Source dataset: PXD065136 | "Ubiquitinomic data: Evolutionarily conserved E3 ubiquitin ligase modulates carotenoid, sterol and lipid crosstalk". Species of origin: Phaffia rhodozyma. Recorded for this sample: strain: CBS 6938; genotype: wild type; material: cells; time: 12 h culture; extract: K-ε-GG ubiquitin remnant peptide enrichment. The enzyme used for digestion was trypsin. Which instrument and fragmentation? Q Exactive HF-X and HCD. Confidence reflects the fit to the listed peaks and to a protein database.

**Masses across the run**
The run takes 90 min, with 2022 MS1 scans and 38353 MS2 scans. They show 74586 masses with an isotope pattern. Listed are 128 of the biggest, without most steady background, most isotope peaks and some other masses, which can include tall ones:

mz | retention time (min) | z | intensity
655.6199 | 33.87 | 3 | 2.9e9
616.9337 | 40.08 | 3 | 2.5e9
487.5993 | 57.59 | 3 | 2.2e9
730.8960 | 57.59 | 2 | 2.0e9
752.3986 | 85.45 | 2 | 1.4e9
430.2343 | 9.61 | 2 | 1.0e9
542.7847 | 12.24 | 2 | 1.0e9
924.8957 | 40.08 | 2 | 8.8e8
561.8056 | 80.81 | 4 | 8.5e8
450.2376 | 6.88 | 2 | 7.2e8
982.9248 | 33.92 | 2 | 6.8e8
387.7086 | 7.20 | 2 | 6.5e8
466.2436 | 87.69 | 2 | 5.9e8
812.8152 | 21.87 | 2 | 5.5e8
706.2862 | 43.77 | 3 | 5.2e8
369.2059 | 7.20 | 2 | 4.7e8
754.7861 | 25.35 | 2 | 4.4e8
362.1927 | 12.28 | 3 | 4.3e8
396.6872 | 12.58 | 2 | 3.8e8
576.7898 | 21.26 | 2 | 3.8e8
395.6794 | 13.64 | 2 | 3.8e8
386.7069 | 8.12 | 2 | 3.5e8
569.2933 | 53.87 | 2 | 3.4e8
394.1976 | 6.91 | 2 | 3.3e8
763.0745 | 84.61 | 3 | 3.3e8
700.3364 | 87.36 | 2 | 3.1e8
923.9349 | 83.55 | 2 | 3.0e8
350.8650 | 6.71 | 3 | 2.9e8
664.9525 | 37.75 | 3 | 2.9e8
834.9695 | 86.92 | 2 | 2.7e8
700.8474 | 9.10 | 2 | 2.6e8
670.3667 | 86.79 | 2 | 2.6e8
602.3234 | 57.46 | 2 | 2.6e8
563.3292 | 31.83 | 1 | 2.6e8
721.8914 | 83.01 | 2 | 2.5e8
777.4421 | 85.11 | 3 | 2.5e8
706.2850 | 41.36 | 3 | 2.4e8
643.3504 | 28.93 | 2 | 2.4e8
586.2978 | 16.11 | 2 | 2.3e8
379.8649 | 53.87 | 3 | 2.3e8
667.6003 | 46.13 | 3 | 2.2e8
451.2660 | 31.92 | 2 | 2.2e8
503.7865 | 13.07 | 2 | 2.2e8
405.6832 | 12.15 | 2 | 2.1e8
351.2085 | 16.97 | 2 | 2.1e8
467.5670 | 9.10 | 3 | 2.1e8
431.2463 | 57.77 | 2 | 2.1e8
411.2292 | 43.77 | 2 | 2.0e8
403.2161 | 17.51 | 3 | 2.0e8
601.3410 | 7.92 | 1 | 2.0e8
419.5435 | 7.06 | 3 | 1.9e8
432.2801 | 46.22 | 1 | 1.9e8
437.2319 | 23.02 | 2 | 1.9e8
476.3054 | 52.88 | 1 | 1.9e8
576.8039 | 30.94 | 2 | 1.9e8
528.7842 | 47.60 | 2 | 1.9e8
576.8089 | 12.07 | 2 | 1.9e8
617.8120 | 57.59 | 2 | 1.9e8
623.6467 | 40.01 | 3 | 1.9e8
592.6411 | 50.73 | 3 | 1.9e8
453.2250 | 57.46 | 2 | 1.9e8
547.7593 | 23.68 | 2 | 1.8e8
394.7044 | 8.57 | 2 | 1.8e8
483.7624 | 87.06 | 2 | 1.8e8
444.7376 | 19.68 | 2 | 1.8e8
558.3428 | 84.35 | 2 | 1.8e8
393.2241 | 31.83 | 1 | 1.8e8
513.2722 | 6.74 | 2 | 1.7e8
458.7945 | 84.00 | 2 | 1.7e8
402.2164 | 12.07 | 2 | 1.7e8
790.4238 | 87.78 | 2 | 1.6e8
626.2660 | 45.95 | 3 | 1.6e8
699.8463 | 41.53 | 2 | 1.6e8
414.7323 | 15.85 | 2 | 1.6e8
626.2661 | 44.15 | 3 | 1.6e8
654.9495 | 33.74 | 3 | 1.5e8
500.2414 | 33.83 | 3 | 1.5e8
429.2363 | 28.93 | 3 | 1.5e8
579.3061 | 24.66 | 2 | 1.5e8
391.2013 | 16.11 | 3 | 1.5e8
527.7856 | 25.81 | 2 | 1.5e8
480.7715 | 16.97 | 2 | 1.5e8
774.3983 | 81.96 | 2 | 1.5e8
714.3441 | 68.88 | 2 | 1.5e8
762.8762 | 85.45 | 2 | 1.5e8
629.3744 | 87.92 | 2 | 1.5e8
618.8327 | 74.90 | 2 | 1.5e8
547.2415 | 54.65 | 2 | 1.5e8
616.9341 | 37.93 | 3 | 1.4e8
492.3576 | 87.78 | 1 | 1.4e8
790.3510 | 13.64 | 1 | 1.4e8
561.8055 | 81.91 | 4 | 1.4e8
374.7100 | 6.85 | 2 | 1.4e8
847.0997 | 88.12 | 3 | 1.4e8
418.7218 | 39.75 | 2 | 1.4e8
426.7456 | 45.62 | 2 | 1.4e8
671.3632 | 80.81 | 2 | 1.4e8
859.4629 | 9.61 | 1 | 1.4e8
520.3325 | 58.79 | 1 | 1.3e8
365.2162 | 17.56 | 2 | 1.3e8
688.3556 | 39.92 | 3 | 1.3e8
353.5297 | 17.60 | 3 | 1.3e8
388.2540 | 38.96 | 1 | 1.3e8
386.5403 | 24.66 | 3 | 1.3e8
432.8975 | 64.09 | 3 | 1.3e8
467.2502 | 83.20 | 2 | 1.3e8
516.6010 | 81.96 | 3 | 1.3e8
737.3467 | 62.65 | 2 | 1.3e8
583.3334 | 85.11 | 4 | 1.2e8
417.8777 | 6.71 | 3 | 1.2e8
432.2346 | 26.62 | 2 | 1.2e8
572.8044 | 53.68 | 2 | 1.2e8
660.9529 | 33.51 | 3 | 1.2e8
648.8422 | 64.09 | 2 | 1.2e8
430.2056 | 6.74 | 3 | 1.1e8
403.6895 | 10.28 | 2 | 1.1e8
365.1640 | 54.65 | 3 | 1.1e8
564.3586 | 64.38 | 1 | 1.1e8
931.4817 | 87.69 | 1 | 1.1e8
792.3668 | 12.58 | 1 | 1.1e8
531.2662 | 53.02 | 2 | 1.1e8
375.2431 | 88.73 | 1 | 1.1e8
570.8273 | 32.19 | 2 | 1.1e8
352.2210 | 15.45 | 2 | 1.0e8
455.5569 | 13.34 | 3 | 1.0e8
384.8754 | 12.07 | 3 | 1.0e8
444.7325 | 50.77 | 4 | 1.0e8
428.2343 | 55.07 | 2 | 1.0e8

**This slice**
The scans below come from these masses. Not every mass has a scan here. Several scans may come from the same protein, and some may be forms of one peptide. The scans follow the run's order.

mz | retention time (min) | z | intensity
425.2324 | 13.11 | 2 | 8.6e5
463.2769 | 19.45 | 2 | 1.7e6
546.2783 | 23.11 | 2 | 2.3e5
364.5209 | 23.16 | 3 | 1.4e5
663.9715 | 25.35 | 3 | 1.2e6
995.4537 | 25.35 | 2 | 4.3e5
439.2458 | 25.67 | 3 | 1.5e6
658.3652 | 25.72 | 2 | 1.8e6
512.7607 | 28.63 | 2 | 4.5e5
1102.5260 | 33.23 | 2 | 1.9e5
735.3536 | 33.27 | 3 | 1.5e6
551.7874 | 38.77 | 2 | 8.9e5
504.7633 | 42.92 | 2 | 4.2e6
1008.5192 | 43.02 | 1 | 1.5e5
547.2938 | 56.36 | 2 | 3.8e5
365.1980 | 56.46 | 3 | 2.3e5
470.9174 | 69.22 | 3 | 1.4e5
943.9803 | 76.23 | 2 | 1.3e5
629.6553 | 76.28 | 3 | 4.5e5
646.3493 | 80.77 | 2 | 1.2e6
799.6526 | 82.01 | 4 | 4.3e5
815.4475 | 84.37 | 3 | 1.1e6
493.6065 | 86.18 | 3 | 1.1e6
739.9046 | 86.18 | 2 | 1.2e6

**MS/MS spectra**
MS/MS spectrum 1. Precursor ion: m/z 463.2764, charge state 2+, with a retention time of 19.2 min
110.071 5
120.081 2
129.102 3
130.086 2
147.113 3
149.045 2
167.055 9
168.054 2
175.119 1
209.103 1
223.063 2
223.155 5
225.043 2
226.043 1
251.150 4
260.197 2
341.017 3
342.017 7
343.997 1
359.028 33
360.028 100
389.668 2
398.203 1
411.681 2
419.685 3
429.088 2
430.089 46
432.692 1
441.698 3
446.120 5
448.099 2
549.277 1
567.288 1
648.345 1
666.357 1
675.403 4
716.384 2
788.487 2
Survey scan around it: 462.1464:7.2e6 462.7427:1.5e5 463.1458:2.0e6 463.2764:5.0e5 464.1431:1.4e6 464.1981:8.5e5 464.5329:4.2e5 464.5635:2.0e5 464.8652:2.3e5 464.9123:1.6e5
Peak assignments:
y1 +K: 147.113
y2 +L: 260.197
y6: 675.403
y7 +I: 788.487
b2 +HI: 251.150
b5 +TQS: 567.288
b6 +V: 666.357
y1-H2O: 129.102
y1-NH3: 130.086
b5-H2O: 549.277
b6-H2O: 648.345
a2: 223.155
Imm-H: 110.071
Proposed peptide: HITQSVLK
Confidence in the match: 0.90
From: p-loop containing nucleoside triphosphate hydrolase protein (A0A0F7SNQ3, Phaffia rhodozyma)

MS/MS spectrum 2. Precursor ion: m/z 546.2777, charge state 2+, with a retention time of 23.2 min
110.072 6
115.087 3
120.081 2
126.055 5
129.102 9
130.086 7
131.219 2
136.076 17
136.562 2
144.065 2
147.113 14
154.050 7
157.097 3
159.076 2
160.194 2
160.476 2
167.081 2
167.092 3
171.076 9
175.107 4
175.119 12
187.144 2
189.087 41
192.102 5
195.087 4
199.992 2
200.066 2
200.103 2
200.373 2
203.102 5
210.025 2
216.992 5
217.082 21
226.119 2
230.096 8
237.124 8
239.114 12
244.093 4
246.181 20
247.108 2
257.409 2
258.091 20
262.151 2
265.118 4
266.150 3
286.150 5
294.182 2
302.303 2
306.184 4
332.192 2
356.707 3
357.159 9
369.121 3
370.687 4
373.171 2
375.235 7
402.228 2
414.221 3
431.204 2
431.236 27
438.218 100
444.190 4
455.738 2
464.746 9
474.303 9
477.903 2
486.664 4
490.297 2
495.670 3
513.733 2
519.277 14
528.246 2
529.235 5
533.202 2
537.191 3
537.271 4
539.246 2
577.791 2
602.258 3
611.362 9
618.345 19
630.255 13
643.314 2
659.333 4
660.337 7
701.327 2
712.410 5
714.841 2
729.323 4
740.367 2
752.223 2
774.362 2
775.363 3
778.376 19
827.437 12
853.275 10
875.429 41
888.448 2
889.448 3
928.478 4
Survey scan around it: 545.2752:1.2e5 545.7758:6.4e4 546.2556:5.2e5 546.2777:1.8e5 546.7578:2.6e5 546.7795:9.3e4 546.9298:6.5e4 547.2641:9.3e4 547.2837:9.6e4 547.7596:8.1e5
Peak assignments:
y1 +R: 175.119
y2 +S: 262.151
y3 +L: 375.235
y4 +V: 474.303
y5 +H: 611.362
y5²⁺: 306.184
y6 +T: 712.410
y6²⁺: 356.707
y7 +D: 827.437
y7²⁺: 414.221
y8 +T: 928.478
y8²⁺: 464.746
b2 +YT: 265.118
y8-H2O²⁺: 455.738
b2-H2O: 247.108
a2: 237.124
parent-H2O²⁺: 537.271
Imm-H: 110.072
Imm-Y: 136.076
Proposed peptide: YTDTHVLSR
Confidence in the match: 0.99
From: p-loop containing nucleoside triphosphate hydrolase protein (A0A0F7SNQ3, Phaffia rhodozyma)

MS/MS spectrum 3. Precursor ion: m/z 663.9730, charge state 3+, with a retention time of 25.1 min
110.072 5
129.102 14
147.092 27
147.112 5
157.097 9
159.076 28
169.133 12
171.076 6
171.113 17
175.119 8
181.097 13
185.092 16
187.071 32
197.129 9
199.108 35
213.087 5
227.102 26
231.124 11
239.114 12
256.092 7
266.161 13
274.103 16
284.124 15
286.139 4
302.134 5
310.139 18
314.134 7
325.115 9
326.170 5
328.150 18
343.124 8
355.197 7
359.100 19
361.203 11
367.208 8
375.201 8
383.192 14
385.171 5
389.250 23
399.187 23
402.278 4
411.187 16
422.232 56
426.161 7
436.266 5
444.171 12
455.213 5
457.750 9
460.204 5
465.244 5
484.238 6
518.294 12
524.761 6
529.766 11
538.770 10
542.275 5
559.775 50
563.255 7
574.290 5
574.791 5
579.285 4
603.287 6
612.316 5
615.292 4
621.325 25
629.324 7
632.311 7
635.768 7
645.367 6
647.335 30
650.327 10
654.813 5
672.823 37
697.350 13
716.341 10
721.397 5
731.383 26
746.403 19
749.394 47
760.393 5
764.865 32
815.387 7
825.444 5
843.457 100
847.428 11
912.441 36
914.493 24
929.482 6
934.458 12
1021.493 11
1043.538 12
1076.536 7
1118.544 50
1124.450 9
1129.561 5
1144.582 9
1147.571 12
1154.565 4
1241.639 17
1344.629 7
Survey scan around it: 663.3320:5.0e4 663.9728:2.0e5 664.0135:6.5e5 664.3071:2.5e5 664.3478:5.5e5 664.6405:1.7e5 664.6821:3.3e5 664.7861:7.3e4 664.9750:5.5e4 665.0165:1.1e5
Peak assignments:
y1 +R: 175.119
y4 +EK[+114.0429]V: 645.367
y5 +D: 760.393
y6 +S: 847.428
y7 +S: 934.458
y8 +S: 1021.493
y9 +P: 1118.544
y9²⁺: 559.775
y11 +PE: 1344.629
y11²⁺: 672.823
y12²⁺ +S: 716.341
y13²⁺ +P: 764.865
y14²⁺ +T: 815.387
b2 +DA: 187.071
b3 +S: 274.103
y10-H2O²⁺: 615.292
b3-H2O: 256.092
b4-H2O: 343.124
b5-H2O: 444.171
a2: 159.076
internal STP: 286.139
internal SPE: 314.134
internal TPSP: 383.192
internal PSPE: 411.187
Proposed peptide: DASSTPSPEPSSSDEK[+114.0429]VR
Confidence in the match: 0.99
From: DUF1212-domain-containing protein (A0A0F7SW14, Phaffia rhodozyma)

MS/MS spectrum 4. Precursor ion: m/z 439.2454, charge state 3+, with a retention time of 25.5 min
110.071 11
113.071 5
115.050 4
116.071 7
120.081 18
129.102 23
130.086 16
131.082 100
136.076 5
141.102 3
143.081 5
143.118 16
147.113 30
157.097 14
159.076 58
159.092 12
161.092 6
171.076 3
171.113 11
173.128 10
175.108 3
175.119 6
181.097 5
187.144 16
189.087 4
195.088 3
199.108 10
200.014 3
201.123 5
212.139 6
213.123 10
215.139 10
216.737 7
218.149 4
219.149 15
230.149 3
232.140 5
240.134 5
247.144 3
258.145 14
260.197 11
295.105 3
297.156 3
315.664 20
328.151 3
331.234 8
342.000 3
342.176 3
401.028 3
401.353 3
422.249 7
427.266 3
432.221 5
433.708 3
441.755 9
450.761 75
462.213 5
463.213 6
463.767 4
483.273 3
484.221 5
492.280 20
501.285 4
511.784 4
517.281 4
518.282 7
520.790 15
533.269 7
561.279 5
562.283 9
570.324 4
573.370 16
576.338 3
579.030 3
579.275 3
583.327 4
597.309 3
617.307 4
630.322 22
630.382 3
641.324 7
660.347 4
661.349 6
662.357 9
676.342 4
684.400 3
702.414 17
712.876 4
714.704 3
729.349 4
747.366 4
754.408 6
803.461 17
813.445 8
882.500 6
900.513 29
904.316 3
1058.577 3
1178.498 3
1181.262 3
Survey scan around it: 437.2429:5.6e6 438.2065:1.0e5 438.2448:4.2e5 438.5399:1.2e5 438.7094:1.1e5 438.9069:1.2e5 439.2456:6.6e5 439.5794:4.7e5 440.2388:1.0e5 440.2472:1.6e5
Peak assignments:
y1 +K: 147.113
y2 +L: 260.197
y3 +A: 331.234
y4 +K[+114.0429]: 573.370
y5 +E: 702.414
y6 +T: 803.461
y7 +P: 900.513
y7²⁺: 450.761
y8²⁺ +T: 501.285
y9 +G: 1058.577
b2 +SA: 159.076
b3 +V: 258.145
y1-H2O: 129.102
y1-NH3: 130.086
y5-H2O: 684.400
y7-H2O: 882.500
y7-H2O²⁺: 441.755
y8-H2O²⁺: 492.280
y9-H2O²⁺: 520.790
y10-H2O²⁺: 570.324
b3-H2O: 240.134
b4-H2O: 297.156
a2: 131.082
a3: 230.149
internal AV-CO: 143.118
internal VG: 157.097
internal AV: 171.113
internal TP-H2O: 181.097
internal TP: 199.108
internal PTE: 328.151
internal K[+114.0429]AL: 427.266
internal PTEK[+114.0429]A: 641.324
internal PTEK[+114.0429]AL: 754.408
Proposed peptide: SAVGTPTEK[+114.0429]ALK
Confidence in the match: 0.99
From: DUF1212-domain-containing protein (A0A0F7SW14, Phaffia rhodozyma)

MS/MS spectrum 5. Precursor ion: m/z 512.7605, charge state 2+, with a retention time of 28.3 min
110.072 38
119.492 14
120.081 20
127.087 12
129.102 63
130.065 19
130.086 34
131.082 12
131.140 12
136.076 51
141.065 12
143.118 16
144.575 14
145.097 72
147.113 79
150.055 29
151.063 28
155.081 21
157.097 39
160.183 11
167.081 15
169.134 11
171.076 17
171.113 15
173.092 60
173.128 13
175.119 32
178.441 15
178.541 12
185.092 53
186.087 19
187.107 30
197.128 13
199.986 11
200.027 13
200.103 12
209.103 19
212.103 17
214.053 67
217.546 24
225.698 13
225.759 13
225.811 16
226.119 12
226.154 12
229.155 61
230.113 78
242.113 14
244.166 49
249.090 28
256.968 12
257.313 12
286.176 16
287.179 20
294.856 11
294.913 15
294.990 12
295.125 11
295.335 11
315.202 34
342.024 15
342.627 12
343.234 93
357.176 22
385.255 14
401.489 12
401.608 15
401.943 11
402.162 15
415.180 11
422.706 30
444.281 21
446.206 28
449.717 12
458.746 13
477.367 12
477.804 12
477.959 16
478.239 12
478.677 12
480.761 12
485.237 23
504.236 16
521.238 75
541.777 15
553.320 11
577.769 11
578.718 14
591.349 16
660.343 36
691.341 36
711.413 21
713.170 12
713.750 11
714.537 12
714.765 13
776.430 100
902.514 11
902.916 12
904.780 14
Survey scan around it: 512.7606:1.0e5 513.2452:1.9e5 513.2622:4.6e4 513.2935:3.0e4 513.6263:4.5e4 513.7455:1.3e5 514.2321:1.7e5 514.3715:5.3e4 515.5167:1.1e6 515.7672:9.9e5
Peak assignments:
y1 +K: 147.113
y3 +PV: 343.234
y4 +T: 444.281
y5 +F: 591.349
y7 +GQ: 776.430
b2 +TM[+15.9949]: 249.090
y1-H2O: 129.102
y1-NH3: 130.086
y2-NH3: 229.155
b2-CH4SO: 185.092
b3-CH4SO: 242.113
parent-CH4SO²⁺: 480.761
Imm-F: 120.081
Proposed peptide: TM[+15.9949]GQFTPVK
Confidence in the match: 0.99
From: ATP-dependent RNA helicase DBP5 (A0A0F7SPH0, Phaffia rhodozyma)

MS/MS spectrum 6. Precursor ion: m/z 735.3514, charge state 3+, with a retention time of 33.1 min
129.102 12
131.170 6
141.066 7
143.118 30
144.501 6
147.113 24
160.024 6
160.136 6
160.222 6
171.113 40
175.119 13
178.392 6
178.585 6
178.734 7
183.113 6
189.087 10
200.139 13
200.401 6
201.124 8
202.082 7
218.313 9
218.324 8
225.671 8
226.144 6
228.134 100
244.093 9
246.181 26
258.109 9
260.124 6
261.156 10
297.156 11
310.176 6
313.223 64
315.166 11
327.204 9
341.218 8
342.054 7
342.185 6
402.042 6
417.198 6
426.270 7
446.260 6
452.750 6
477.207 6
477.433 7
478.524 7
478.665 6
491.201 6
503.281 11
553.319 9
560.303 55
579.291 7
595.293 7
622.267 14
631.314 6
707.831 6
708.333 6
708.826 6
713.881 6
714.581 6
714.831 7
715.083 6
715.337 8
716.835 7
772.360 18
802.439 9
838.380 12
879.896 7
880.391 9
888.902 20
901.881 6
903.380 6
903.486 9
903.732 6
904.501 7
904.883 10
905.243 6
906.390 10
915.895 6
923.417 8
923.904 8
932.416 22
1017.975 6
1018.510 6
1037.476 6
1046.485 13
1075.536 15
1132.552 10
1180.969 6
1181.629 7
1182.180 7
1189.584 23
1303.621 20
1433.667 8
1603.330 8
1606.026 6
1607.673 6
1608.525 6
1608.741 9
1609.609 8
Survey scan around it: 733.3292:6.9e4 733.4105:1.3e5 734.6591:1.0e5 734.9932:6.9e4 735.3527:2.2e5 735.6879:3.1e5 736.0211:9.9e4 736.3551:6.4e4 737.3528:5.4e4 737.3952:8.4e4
Peak assignments:
y1 +K: 147.113
y2 +V: 246.181
y4 +AE: 446.260
y5 +G: 503.281
y6 +G: 560.303
y7 +K[+114.0429]: 802.439
y8 +T: 903.486
y9 +D: 1018.510
y10 +G: 1075.536
y11 +G: 1132.552
y12 +G: 1189.584
y12²⁺: 595.293
y13 +N: 1303.621
y14²⁺ +E: 716.835
y16²⁺ +DQ: 838.380
y17²⁺ +T: 888.902
y18²⁺ +S: 932.416
b2 +LG: 171.113
b3 +G: 228.134
b4 +L: 341.218
b18²⁺: 879.896
y1-H2O: 129.102
y14-H2O²⁺: 707.831
y17-NH3²⁺: 880.391
y18-H2O²⁺: 923.417
y18-NH3²⁺: 923.904
y21-NH3²⁺: 1037.476
a2: 143.118
a3: 200.139
a4: 313.223
internal LS-H2O: 183.113
internal ST: 189.087
internal LS: 201.124
internal DQ: 244.093
internal QE: 258.109
internal GGLS: 315.166
internal LSTD: 417.198
y14-H2O²⁺ isotope: 708.333
Proposed peptide: LGGLSTDQENGGGDTK[+114.0429]GGAEVK
Confidence in the match: 0.99
From: ATP-dependent RNA helicase DBP5 (A0A0F7SPH0, Phaffia rhodozyma)

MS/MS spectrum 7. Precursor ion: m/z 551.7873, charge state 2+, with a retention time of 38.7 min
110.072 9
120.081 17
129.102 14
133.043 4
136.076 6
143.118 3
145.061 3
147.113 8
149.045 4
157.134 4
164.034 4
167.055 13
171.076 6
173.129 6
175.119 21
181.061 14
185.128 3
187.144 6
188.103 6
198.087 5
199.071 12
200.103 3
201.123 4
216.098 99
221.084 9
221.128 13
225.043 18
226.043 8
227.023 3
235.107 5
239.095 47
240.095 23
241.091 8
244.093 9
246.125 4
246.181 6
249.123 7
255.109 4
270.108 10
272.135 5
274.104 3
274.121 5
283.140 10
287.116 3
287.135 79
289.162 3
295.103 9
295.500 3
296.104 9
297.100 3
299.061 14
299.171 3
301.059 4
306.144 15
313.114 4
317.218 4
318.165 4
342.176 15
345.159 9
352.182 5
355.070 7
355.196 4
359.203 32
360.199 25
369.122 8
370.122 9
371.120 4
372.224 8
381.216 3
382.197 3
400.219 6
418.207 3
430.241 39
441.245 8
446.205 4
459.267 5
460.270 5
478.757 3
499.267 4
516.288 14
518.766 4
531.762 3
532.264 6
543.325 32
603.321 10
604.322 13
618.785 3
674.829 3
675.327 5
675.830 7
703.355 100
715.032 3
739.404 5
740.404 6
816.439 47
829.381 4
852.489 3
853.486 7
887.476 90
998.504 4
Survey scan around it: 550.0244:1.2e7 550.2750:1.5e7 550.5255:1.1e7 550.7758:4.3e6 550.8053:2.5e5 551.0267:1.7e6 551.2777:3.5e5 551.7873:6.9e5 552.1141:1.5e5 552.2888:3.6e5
Peak assignments:
y1 +R: 175.119
y3 +PS: 359.203
y4 +A: 430.241
y5 +L: 543.325
y6 +C[+57.0215]: 703.355
y6²⁺: 352.182
y7 +I: 816.439
y8 +A: 887.476
b2 +SQ: 216.098
b3 +A: 287.135
b4 +I: 400.219
y3-NH3: 342.176
y9-NH3: 998.504
y9-H2O²⁺: 499.267
b2-H2O: 198.087
b2-NH3: 199.071
b3-NH3: 270.108
a2: 188.103
a4: 372.224
internal AI-CO: 157.134
internal AI: 185.128
internal QA: 200.103
internal IC[+57.0215]-CO: 246.125
internal IC[+57.0215]: 274.121
internal AIC[+57.0215]: 345.159
Imm-C(cam): 133.043
Proposed peptide: SQAIC[+57.0215]LAPSR
Confidence in the match: 0.98
From: ATP-dependent RNA helicase DBP5 (A0A0F7SPH0, Phaffia rhodozyma)

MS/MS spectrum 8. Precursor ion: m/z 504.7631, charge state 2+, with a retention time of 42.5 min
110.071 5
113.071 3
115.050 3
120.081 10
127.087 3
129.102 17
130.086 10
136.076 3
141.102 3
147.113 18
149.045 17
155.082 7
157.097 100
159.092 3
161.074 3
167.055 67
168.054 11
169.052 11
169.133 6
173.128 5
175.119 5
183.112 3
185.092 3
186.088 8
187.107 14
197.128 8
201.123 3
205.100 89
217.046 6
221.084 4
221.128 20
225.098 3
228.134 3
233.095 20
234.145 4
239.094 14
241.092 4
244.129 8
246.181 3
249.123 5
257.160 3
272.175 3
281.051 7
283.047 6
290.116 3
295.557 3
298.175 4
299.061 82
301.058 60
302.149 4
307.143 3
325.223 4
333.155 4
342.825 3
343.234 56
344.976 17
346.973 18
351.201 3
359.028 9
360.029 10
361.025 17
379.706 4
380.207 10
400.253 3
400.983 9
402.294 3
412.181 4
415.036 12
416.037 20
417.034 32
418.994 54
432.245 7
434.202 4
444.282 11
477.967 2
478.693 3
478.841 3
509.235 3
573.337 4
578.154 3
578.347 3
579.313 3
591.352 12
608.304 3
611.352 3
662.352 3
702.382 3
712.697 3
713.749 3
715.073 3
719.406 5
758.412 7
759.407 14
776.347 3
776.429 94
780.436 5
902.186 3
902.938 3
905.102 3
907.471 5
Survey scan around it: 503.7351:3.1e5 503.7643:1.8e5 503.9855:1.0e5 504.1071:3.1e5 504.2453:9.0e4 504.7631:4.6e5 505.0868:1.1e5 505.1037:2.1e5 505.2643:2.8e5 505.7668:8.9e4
Relative to scan 5, this peptide measures about 15.99 Da lighter. Recurring here: scan 5's y1, y3, y4, y5 and y7. Shifted by that mass: that scan's b2 to 233.095.
Peak assignments:
y1 +K: 147.113
y2 +V: 246.181
y3 +P: 343.234
y4 +T: 444.282
y5 +F: 591.352
y6 +Q: 719.406
y7 +G: 776.429
y8 +M: 907.471
b2 +TM: 233.095
b3 +G: 290.116
y1-H2O: 129.102
y1-NH3: 130.086
y3-H2O: 325.223
y5-H2O: 573.337
y6-NH3: 702.382
y6-H2O²⁺: 351.201
y7-H2O: 758.412
y7-NH3: 759.407
y7-NH3²⁺: 380.207
a2: 205.100
internal TPV: 298.175
internal GQF: 333.155
internal GQFT: 434.202
Imm-F: 120.081
Proposed peptide: TMGQFTPVK
Confidence in the match: 0.99
From: ATP-dependent RNA helicase DBP5 (A0A0F7SPH0, Phaffia rhodozyma)

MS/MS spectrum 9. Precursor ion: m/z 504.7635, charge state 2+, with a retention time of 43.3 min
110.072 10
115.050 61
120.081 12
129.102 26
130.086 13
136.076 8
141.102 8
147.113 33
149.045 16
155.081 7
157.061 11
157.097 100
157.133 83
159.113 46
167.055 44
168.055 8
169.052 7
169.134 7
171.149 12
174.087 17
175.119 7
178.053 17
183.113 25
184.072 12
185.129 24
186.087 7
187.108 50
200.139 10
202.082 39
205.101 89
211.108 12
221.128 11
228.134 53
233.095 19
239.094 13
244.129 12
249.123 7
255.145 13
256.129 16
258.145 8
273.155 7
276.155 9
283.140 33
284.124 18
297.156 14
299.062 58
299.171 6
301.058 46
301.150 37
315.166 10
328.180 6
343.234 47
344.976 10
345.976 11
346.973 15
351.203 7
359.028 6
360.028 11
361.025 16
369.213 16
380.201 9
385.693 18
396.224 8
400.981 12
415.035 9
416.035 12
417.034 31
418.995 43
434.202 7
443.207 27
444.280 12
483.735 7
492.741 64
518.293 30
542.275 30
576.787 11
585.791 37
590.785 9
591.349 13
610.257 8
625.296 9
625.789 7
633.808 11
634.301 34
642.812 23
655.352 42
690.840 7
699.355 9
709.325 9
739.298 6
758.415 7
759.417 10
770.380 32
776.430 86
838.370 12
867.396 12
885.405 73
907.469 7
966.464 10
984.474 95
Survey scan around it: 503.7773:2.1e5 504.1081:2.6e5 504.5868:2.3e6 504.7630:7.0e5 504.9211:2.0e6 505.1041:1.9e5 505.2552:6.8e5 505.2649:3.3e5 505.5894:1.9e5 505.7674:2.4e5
The same precursor as scan 8. Shared peaks include scan 8's b2, y1, y3, y4, y5, y7 and y8.
Peak assignments:
y1 +K: 147.113
y3 +PV: 343.234
y4 +T: 444.280
y5 +F: 591.349
y7 +GQ: 776.430
y8 +M: 907.469
b2 +TM: 233.095
y1-H2O: 129.102
y1-NH3: 130.086
y6-H2O²⁺: 351.203
y7-H2O: 758.415
y7-NH3²⁺: 380.201
a2: 205.101
Imm-F: 120.081
Proposed peptide: TMGQFTPVK
Confidence in the match: 0.99
From: ATP-dependent RNA helicase DBP5 (A0A0F7SPH0, Phaffia rhodozyma)

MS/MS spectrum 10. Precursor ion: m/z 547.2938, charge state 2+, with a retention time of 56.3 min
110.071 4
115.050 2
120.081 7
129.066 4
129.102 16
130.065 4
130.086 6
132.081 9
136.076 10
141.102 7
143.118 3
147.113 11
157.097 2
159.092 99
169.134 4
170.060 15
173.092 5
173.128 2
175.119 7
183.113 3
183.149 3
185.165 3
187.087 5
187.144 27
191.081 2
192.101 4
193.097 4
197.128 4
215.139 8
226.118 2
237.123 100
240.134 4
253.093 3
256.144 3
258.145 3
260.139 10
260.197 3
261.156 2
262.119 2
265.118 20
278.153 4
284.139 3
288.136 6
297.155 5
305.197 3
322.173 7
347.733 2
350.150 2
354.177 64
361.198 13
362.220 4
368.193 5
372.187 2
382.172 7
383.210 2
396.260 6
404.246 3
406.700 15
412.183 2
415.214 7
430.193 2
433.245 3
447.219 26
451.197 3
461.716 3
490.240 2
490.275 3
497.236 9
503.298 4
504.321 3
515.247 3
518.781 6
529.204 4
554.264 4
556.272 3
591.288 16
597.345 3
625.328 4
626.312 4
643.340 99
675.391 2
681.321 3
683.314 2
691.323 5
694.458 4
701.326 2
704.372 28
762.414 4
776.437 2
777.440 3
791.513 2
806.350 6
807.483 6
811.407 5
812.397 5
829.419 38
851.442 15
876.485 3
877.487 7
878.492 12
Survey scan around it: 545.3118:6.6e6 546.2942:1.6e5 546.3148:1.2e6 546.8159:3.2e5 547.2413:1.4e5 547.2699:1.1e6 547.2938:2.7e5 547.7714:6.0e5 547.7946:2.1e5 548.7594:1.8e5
Peak assignments:
y1 +R: 175.119
y2 +W: 361.198
y3 +E: 490.240
y4 +T: 591.288
y5 +L: 704.372
y6 +F: 851.442
b3 +K[+114.0429]FL: 503.298
a2: 362.220
Imm-F: 120.081
Imm-W: 159.092
Proposed peptide: K[+114.0429]FLTEWR
Confidence in the match: 0.99
From: DUF1212-domain-containing protein (A0A0F7SW14, Phaffia rhodozyma)
Probable second peptide in the scan: TYWPVGNEK, charge 2, m/z 547.27; its peaks: y1 147.113, b2 265.118, y4 447.219, b3 451.197, y6 643.340, y7 829.419

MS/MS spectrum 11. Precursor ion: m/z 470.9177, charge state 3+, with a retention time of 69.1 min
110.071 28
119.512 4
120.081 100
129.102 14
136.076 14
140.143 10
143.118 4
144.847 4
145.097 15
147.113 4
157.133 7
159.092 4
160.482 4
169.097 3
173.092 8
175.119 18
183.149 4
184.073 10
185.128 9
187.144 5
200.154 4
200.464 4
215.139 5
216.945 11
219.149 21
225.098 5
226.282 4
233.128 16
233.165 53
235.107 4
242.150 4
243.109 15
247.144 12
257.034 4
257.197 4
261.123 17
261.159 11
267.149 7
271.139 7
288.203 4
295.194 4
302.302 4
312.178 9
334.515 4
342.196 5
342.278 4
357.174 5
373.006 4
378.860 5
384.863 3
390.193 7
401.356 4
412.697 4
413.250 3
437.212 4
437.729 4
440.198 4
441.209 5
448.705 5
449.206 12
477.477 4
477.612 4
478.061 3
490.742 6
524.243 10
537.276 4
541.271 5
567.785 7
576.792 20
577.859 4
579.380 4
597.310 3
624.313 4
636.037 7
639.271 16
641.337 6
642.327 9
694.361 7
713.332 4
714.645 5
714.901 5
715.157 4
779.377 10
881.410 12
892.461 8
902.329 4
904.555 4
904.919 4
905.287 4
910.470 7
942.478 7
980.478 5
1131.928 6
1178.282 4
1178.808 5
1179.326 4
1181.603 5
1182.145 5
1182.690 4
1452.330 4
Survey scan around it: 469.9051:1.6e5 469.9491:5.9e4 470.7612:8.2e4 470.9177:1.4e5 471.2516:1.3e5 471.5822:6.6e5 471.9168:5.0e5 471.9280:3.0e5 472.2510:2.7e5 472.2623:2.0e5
Peak assignments:
y1 +R: 175.119
y3 +FD: 437.212
y4 +S: 524.243
y5 +D: 639.271
y6 +K[+114.0429]: 881.410
y6²⁺: 441.209
y7 +V: 980.478
y7²⁺: 490.742
b2 +VF: 247.144
b4-H2O: 413.250
a2: 219.149
Imm-F: 120.081
Proposed peptide: VFLAVK[+114.0429]DSFDR
Confidence in the match: 0.99
From: ATP-dependent RNA helicase DBP5 (A0A0F7SPH0, Phaffia rhodozyma)

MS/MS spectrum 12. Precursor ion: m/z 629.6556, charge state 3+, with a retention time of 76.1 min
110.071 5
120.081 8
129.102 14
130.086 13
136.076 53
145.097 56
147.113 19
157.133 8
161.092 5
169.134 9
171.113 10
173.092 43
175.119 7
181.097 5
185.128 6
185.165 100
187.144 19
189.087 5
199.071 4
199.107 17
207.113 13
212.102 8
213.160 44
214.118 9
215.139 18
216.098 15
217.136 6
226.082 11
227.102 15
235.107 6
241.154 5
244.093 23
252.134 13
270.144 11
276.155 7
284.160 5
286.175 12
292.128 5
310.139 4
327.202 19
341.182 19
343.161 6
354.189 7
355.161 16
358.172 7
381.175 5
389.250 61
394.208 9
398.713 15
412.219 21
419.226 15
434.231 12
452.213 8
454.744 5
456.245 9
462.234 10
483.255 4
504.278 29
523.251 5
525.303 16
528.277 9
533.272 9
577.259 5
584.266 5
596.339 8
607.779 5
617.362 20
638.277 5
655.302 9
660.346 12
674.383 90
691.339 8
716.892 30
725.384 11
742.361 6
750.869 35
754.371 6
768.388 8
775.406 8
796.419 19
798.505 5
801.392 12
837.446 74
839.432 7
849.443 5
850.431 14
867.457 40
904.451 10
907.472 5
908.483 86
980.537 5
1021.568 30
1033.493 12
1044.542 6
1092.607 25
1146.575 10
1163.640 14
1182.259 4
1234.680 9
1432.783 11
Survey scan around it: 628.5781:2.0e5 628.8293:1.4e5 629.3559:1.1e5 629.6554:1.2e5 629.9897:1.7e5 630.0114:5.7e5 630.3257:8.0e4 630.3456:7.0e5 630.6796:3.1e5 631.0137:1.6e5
Peak assignments:
y1 +K: 147.113
y2 +E: 276.155
y3 +W: 462.234
y4 +A: 533.272
y5 +K[+114.0429]: 775.406
y6 +E: 904.451
y7 +E: 1033.493
y8 +L: 1146.575
y11²⁺ +PEQ: 750.869
y12²⁺ +T: 801.392
b2 +TA: 173.092
b3 +L: 286.175
y1-H2O: 129.102
y1-NH3: 130.086
y11-NH3²⁺: 742.361
a2: 145.097
internal PEQ: 355.161
Proposed peptide: TALTPEQLEEK[+114.0429]AWEK
Confidence in the match: 0.99
From: DUF1212-domain-containing protein (A0A0F7SW14, Phaffia rhodozyma)

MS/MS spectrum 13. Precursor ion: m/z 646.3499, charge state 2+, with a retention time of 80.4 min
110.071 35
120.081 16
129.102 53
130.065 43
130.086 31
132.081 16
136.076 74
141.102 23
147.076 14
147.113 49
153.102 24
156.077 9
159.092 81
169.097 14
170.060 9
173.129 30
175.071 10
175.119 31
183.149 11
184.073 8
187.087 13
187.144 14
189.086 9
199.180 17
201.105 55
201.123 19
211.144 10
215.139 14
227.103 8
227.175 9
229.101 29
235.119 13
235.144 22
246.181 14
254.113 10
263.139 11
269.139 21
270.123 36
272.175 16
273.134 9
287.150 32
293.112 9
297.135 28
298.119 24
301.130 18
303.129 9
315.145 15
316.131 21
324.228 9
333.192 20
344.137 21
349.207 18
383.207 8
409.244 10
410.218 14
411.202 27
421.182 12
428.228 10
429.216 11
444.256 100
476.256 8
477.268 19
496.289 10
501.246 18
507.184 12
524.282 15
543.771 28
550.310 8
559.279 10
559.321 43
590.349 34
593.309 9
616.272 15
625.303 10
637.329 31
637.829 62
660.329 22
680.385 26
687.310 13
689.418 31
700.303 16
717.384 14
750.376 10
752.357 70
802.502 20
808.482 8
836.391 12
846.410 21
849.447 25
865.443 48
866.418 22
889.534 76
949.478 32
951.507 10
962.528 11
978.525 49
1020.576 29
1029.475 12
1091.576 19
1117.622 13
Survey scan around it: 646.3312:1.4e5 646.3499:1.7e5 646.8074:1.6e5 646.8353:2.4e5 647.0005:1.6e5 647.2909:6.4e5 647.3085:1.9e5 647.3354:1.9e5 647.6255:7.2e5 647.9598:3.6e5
Peak assignments:
y1 +K: 147.113
y3 +TT: 349.207
y4 +Q: 477.268
y5 +L: 590.349
y6 +V: 689.418
y7 +L: 802.502
y8 +S: 889.534
y9 +M: 1020.576
y10 +P: 1117.622
y10²⁺: 559.321
b2 +SS: 175.071
y1-H2O: 129.102
y1-NH3: 130.086
y10-H2O²⁺: 550.310
b3-H2O: 254.113
a2: 147.076
parent-NH3²⁺: 637.829
internal SPM-H2O: 298.119
internal SPM: 316.131
internal PMSL: 429.216
Proposed peptide: SSPMSLVLQTTK
Confidence in the match: 0.99
From: p-loop containing nucleoside triphosphate hydrolase protein (A0A0F7SNQ3, Phaffia rhodozyma)
Probable second peptide in the scan: QWLIDNNYVK, charge 2, m/z 646.84; its peaks: y2 246.181, b2 315.145, y3 409.244, b3 428.228, y5 637.329, y6 752.357, y7 865.443, y8 978.525

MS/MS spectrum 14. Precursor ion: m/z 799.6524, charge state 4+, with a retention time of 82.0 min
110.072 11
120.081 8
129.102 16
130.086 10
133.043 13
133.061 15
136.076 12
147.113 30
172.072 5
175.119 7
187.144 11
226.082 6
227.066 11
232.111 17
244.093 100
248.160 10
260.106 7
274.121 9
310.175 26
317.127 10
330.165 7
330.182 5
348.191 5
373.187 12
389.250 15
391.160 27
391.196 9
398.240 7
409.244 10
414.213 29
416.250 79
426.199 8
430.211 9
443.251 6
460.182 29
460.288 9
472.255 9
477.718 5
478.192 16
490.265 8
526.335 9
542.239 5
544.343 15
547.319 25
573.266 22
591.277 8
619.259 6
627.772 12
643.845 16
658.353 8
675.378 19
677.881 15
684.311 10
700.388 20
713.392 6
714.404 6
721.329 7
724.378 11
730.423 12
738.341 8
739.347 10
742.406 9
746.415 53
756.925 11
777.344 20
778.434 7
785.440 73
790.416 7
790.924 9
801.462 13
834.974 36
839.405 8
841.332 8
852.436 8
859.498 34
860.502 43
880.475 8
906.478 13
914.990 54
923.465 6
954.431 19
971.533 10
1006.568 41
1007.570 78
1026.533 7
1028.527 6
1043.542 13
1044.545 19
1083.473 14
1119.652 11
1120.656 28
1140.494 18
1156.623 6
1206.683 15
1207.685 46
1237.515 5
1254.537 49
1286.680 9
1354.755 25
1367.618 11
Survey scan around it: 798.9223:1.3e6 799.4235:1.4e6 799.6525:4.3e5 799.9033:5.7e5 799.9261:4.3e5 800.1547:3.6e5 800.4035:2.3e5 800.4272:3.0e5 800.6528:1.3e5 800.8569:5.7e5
Peak assignments:
y1 +K: 147.113
y2 +T: 248.160
y4 +PA: 416.250
y5 +K: 544.343
y6 +W: 730.423
y7 +A: 801.462
y9 +QD: 1044.545
y10 +K[+114.0429]: 1286.680
y10²⁺: 643.845
y11²⁺ +L: 700.388
y12²⁺ +L: 756.925
y13²⁺ +G: 785.440
y14²⁺ +V: 834.974
y15²⁺ +C[+57.0215]: 914.990
y16²⁺ +I: 971.533
b3 +IYH: 414.213
b6 +PNV: 724.378
b7 +D: 839.405
b8 +D: 954.431
b8²⁺: 477.718
b9 +E: 1083.473
b9²⁺: 542.239
b10 +G: 1140.494
b11 +N: 1254.537
b11²⁺: 627.772
b12 +I: 1367.618
b12²⁺: 684.311
y1-H2O: 129.102
y1-NH3: 130.086
y4-H2O: 398.240
y5-H2O: 526.335
y6-NH3: 713.392
y9-H2O: 1026.533
y15-NH3²⁺: 906.478
b11-NH3: 1237.515
b11-NH3²⁺: 619.259
internal C[+57.0215]VG: 317.127
internal IC[+57.0215]V: 373.187
internal PNVD: 426.199
internal IC[+57.0215]VG: 430.211
Imm-H: 110.072
Imm-C(cam): 133.043
Imm-Y: 136.076
Proposed peptide: IYHPNVDDEGNIC[+57.0215]VGLLK[+114.0429]QDAWKPATK
Confidence in the match: 0.99
From: E2 ubiquitin-conjugating enzyme (A0A0F7SFW4, Phaffia rhodozyma)

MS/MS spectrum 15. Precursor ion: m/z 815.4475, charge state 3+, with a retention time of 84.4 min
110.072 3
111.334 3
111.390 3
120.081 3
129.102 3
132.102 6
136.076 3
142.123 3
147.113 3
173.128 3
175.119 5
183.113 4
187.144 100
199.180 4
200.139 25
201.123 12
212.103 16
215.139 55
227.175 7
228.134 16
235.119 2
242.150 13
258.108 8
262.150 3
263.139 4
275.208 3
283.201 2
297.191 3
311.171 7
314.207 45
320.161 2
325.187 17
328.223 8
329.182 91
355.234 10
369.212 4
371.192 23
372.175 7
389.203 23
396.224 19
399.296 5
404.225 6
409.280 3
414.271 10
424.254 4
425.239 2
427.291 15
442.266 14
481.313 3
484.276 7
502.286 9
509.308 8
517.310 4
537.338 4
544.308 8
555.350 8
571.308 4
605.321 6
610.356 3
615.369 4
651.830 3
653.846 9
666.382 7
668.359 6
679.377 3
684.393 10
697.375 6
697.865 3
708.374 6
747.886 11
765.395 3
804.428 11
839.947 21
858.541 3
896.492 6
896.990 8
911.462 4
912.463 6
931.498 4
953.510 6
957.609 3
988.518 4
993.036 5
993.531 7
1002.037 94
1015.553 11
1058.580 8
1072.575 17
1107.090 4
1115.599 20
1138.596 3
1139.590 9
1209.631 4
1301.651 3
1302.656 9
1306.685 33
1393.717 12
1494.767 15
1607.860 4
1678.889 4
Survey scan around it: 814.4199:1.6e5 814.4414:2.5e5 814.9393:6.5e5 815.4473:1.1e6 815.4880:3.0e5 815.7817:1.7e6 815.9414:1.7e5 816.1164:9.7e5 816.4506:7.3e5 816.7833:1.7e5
Peak assignments:
y1 +R: 175.119
y2 +S: 262.150
y4 +AA: 404.225
y5 +I: 517.310
y10: 1015.553
y11 +G: 1072.575
y12 +H: 1209.631
y12²⁺: 605.321
y13 +P: 1306.685
y13²⁺: 653.846
y14 +S: 1393.717
y15 +T: 1494.767
y15²⁺: 747.886
y16 +I: 1607.860
y16²⁺: 804.428
y17 +A: 1678.889
y17²⁺: 839.947
y18²⁺ +I: 896.492
y19²⁺ +N: 953.510
y20²⁺ +P: 1002.037
y21²⁺ +L: 1058.580
y22²⁺ +N: 1115.599
b2 +TI: 215.139
b3 +N: 329.182
b4 +L: 442.266
y20-H2O²⁺: 993.036
y20-NH3²⁺: 993.531
y22-NH3²⁺: 1107.090
b3-H2O: 311.171
b4-H2O: 424.254
b4-NH3: 425.239
a2: 187.144
a4: 414.271
internal SI-CO: 173.128
internal SI-H2O: 183.113
internal II-CO: 199.180
internal IN-CO: 200.139
internal SI: 201.123
internal PN: 212.103
internal II: 227.175
internal IN: 228.134
internal PH: 235.119
internal SII: 314.207
internal NLP: 325.187
internal PNIA: 396.224
internal PNIAI: 509.308
internal PNIAIT: 610.356
Imm-H: 110.072
y18²⁺ isotope: 896.990
Proposed peptide: TINLPNIAITSPHGPSNSIIAASR
Confidence in the match: 0.99
From: Guanine nucleotide exchange factor (A0A0F7SHV9, Phaffia rhodozyma)

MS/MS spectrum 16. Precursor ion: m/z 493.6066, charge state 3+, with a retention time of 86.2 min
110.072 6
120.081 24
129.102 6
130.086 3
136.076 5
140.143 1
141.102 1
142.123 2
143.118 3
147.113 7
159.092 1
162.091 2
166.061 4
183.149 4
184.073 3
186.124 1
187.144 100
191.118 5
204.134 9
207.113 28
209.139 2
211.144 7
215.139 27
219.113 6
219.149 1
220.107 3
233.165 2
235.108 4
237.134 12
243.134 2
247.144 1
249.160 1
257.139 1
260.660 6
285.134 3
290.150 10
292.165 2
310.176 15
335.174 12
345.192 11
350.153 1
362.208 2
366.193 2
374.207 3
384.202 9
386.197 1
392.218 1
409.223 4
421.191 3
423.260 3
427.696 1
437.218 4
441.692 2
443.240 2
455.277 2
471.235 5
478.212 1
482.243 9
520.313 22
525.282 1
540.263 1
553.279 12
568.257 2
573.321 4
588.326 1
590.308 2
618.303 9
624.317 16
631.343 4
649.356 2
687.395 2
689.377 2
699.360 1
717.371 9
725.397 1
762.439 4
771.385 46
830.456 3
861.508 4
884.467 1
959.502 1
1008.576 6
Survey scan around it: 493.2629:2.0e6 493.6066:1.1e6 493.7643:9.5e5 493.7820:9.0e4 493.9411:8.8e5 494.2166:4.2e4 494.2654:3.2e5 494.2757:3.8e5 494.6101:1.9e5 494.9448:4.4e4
Peak assignments:
y1 +K: 147.113
y2 +Y: 310.176
y3 +L: 423.260
y4 +P: 520.313
y4²⁺: 260.660
y5 +E: 649.356
y6 +L: 762.439
y7 +V: 861.508
y8 +F: 1008.576
y9²⁺ +H: 573.321
b2 +SF: 235.108
b4 +VH: 471.235
b5 +F: 618.303
b6 +V: 717.371
b7 +L: 830.456
b8 +E: 959.502
y1-H2O: 129.102
y1-NH3: 130.086
y2-H2O: 292.165
y5-H2O: 631.343
b6-H2O: 699.360
a2: 207.113
a4: 443.240
a5: 590.308
a6: 689.377
internal PLY: 374.207
internal FVH: 384.202
Imm-H: 110.072
Imm-F: 120.081
Imm-Y: 136.076
Proposed peptide: SFVHFVLEPLYK
Confidence in the match: 0.99
From: p-loop containing nucleoside triphosphate hydrolase protein (A0A0F7SNQ3, Phaffia rhodozyma)
Probable second peptide in the scan: TLFAAFMGK, charge 2, m/z 493.26; its peaks: y2 204.134, b2 215.139, y3 335.174, b3 362.208, y4 482.243, y5 553.279, y6 624.317, y7 771.385, y8 884.467

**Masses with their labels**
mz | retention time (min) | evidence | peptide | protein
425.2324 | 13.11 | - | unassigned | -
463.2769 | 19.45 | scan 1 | HITQSVLK | p-loop containing nucleoside triphosphate hydrolase protein (A0A0F7SNQ3)
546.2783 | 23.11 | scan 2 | YTDTHVLSR | p-loop containing nucleoside triphosphate hydrolase protein (A0A0F7SNQ3)
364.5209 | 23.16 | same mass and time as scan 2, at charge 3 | YTDTHVLSR | p-loop containing nucleoside triphosphate hydrolase protein (A0A0F7SNQ3)
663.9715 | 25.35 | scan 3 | DASSTPSPEPSSSDEK[+114.0429]VR | DUF1212-domain-containing protein (A0A0F7SW14)
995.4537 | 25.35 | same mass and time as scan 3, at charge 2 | DASSTPSPEPSSSDEK[+114.0429]VR | DUF1212-domain-containing protein (A0A0F7SW14)
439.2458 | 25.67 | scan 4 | SAVGTPTEK[+114.0429]ALK | DUF1212-domain-containing protein (A0A0F7SW14)
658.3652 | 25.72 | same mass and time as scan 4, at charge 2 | SAVGTPTEK[+114.0429]ALK | DUF1212-domain-containing protein (A0A0F7SW14)
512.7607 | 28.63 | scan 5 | TM[+15.9949]GQFTPVK | ATP-dependent RNA helicase DBP5 (A0A0F7SPH0)
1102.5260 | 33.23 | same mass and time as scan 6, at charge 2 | LGGLSTDQENGGGDTK[+114.0429]GGAEVK | ATP-dependent RNA helicase DBP5 (A0A0F7SPH0)
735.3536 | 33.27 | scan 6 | LGGLSTDQENGGGDTK[+114.0429]GGAEVK | ATP-dependent RNA helicase DBP5 (A0A0F7SPH0)
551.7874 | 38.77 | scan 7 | SQAIC[+57.0215]LAPSR | ATP-dependent RNA helicase DBP5 (A0A0F7SPH0)
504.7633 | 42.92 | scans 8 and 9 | TMGQFTPVK | ATP-dependent RNA helicase DBP5 (A0A0F7SPH0)
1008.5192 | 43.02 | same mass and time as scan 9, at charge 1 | TMGQFTPVK | ATP-dependent RNA helicase DBP5 (A0A0F7SPH0)
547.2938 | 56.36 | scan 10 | K[+114.0429]FLTEWR | DUF1212-domain-containing protein (A0A0F7SW14)
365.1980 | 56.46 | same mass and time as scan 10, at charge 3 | K[+114.0429]FLTEWR | DUF1212-domain-containing protein (A0A0F7SW14)
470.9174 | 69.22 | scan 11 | VFLAVK[+114.0429]DSFDR | ATP-dependent RNA helicase DBP5 (A0A0F7SPH0)
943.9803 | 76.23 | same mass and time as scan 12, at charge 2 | TALTPEQLEEK[+114.0429]AWEK | DUF1212-domain-containing protein (A0A0F7SW14)
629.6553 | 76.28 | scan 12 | TALTPEQLEEK[+114.0429]AWEK | DUF1212-domain-containing protein (A0A0F7SW14)
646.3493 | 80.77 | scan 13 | SSPMSLVLQTTK | p-loop containing nucleoside triphosphate hydrolase protein (A0A0F7SNQ3)
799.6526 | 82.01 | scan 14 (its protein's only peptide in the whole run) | IYHPNVDDEGNIC[+57.0215]VGLLK[+114.0429]QDAWKPATK | E2 ubiquitin-conjugating enzyme (A0A0F7SFW4) (rests on one peptide)
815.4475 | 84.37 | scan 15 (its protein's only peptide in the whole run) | TINLPNIAITSPHGPSNSIIAASR | Guanine nucleotide exchange factor (A0A0F7SHV9) (rests on one peptide)
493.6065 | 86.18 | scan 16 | SFVHFVLEPLYK | p-loop containing nucleoside triphosphate hydrolase protein (A0A0F7SNQ3)
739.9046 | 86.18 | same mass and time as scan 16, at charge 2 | SFVHFVLEPLYK | p-loop containing nucleoside triphosphate hydrolase protein (A0A0F7SNQ3)

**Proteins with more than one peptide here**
- Scans 1, 2, 13 and 16: 4 peptides of p-loop containing nucleoside triphosphate hydrolase protein (A0A0F7SNQ3, Phaffia rhodozyma). These scans cover residues 185-193, 201-212, 386-397 and 600-607 of its 989 residues.
- Scans 3, 4, 10 and 12: 4 peptides of DUF1212-domain-containing protein (A0A0F7SW14, Phaffia rhodozyma). These scans cover residues 32-49, 241-247, 358-369 and 379-393 of its 855 residues.
- Scans 5, 6, 7, 8, 9 and 11: 4 peptides of ATP-dependent RNA helicase DBP5 (A0A0F7SPH0, Phaffia rhodozyma). These scans cover residues 92-113, 224-233 and 245-264 of its 543 residues.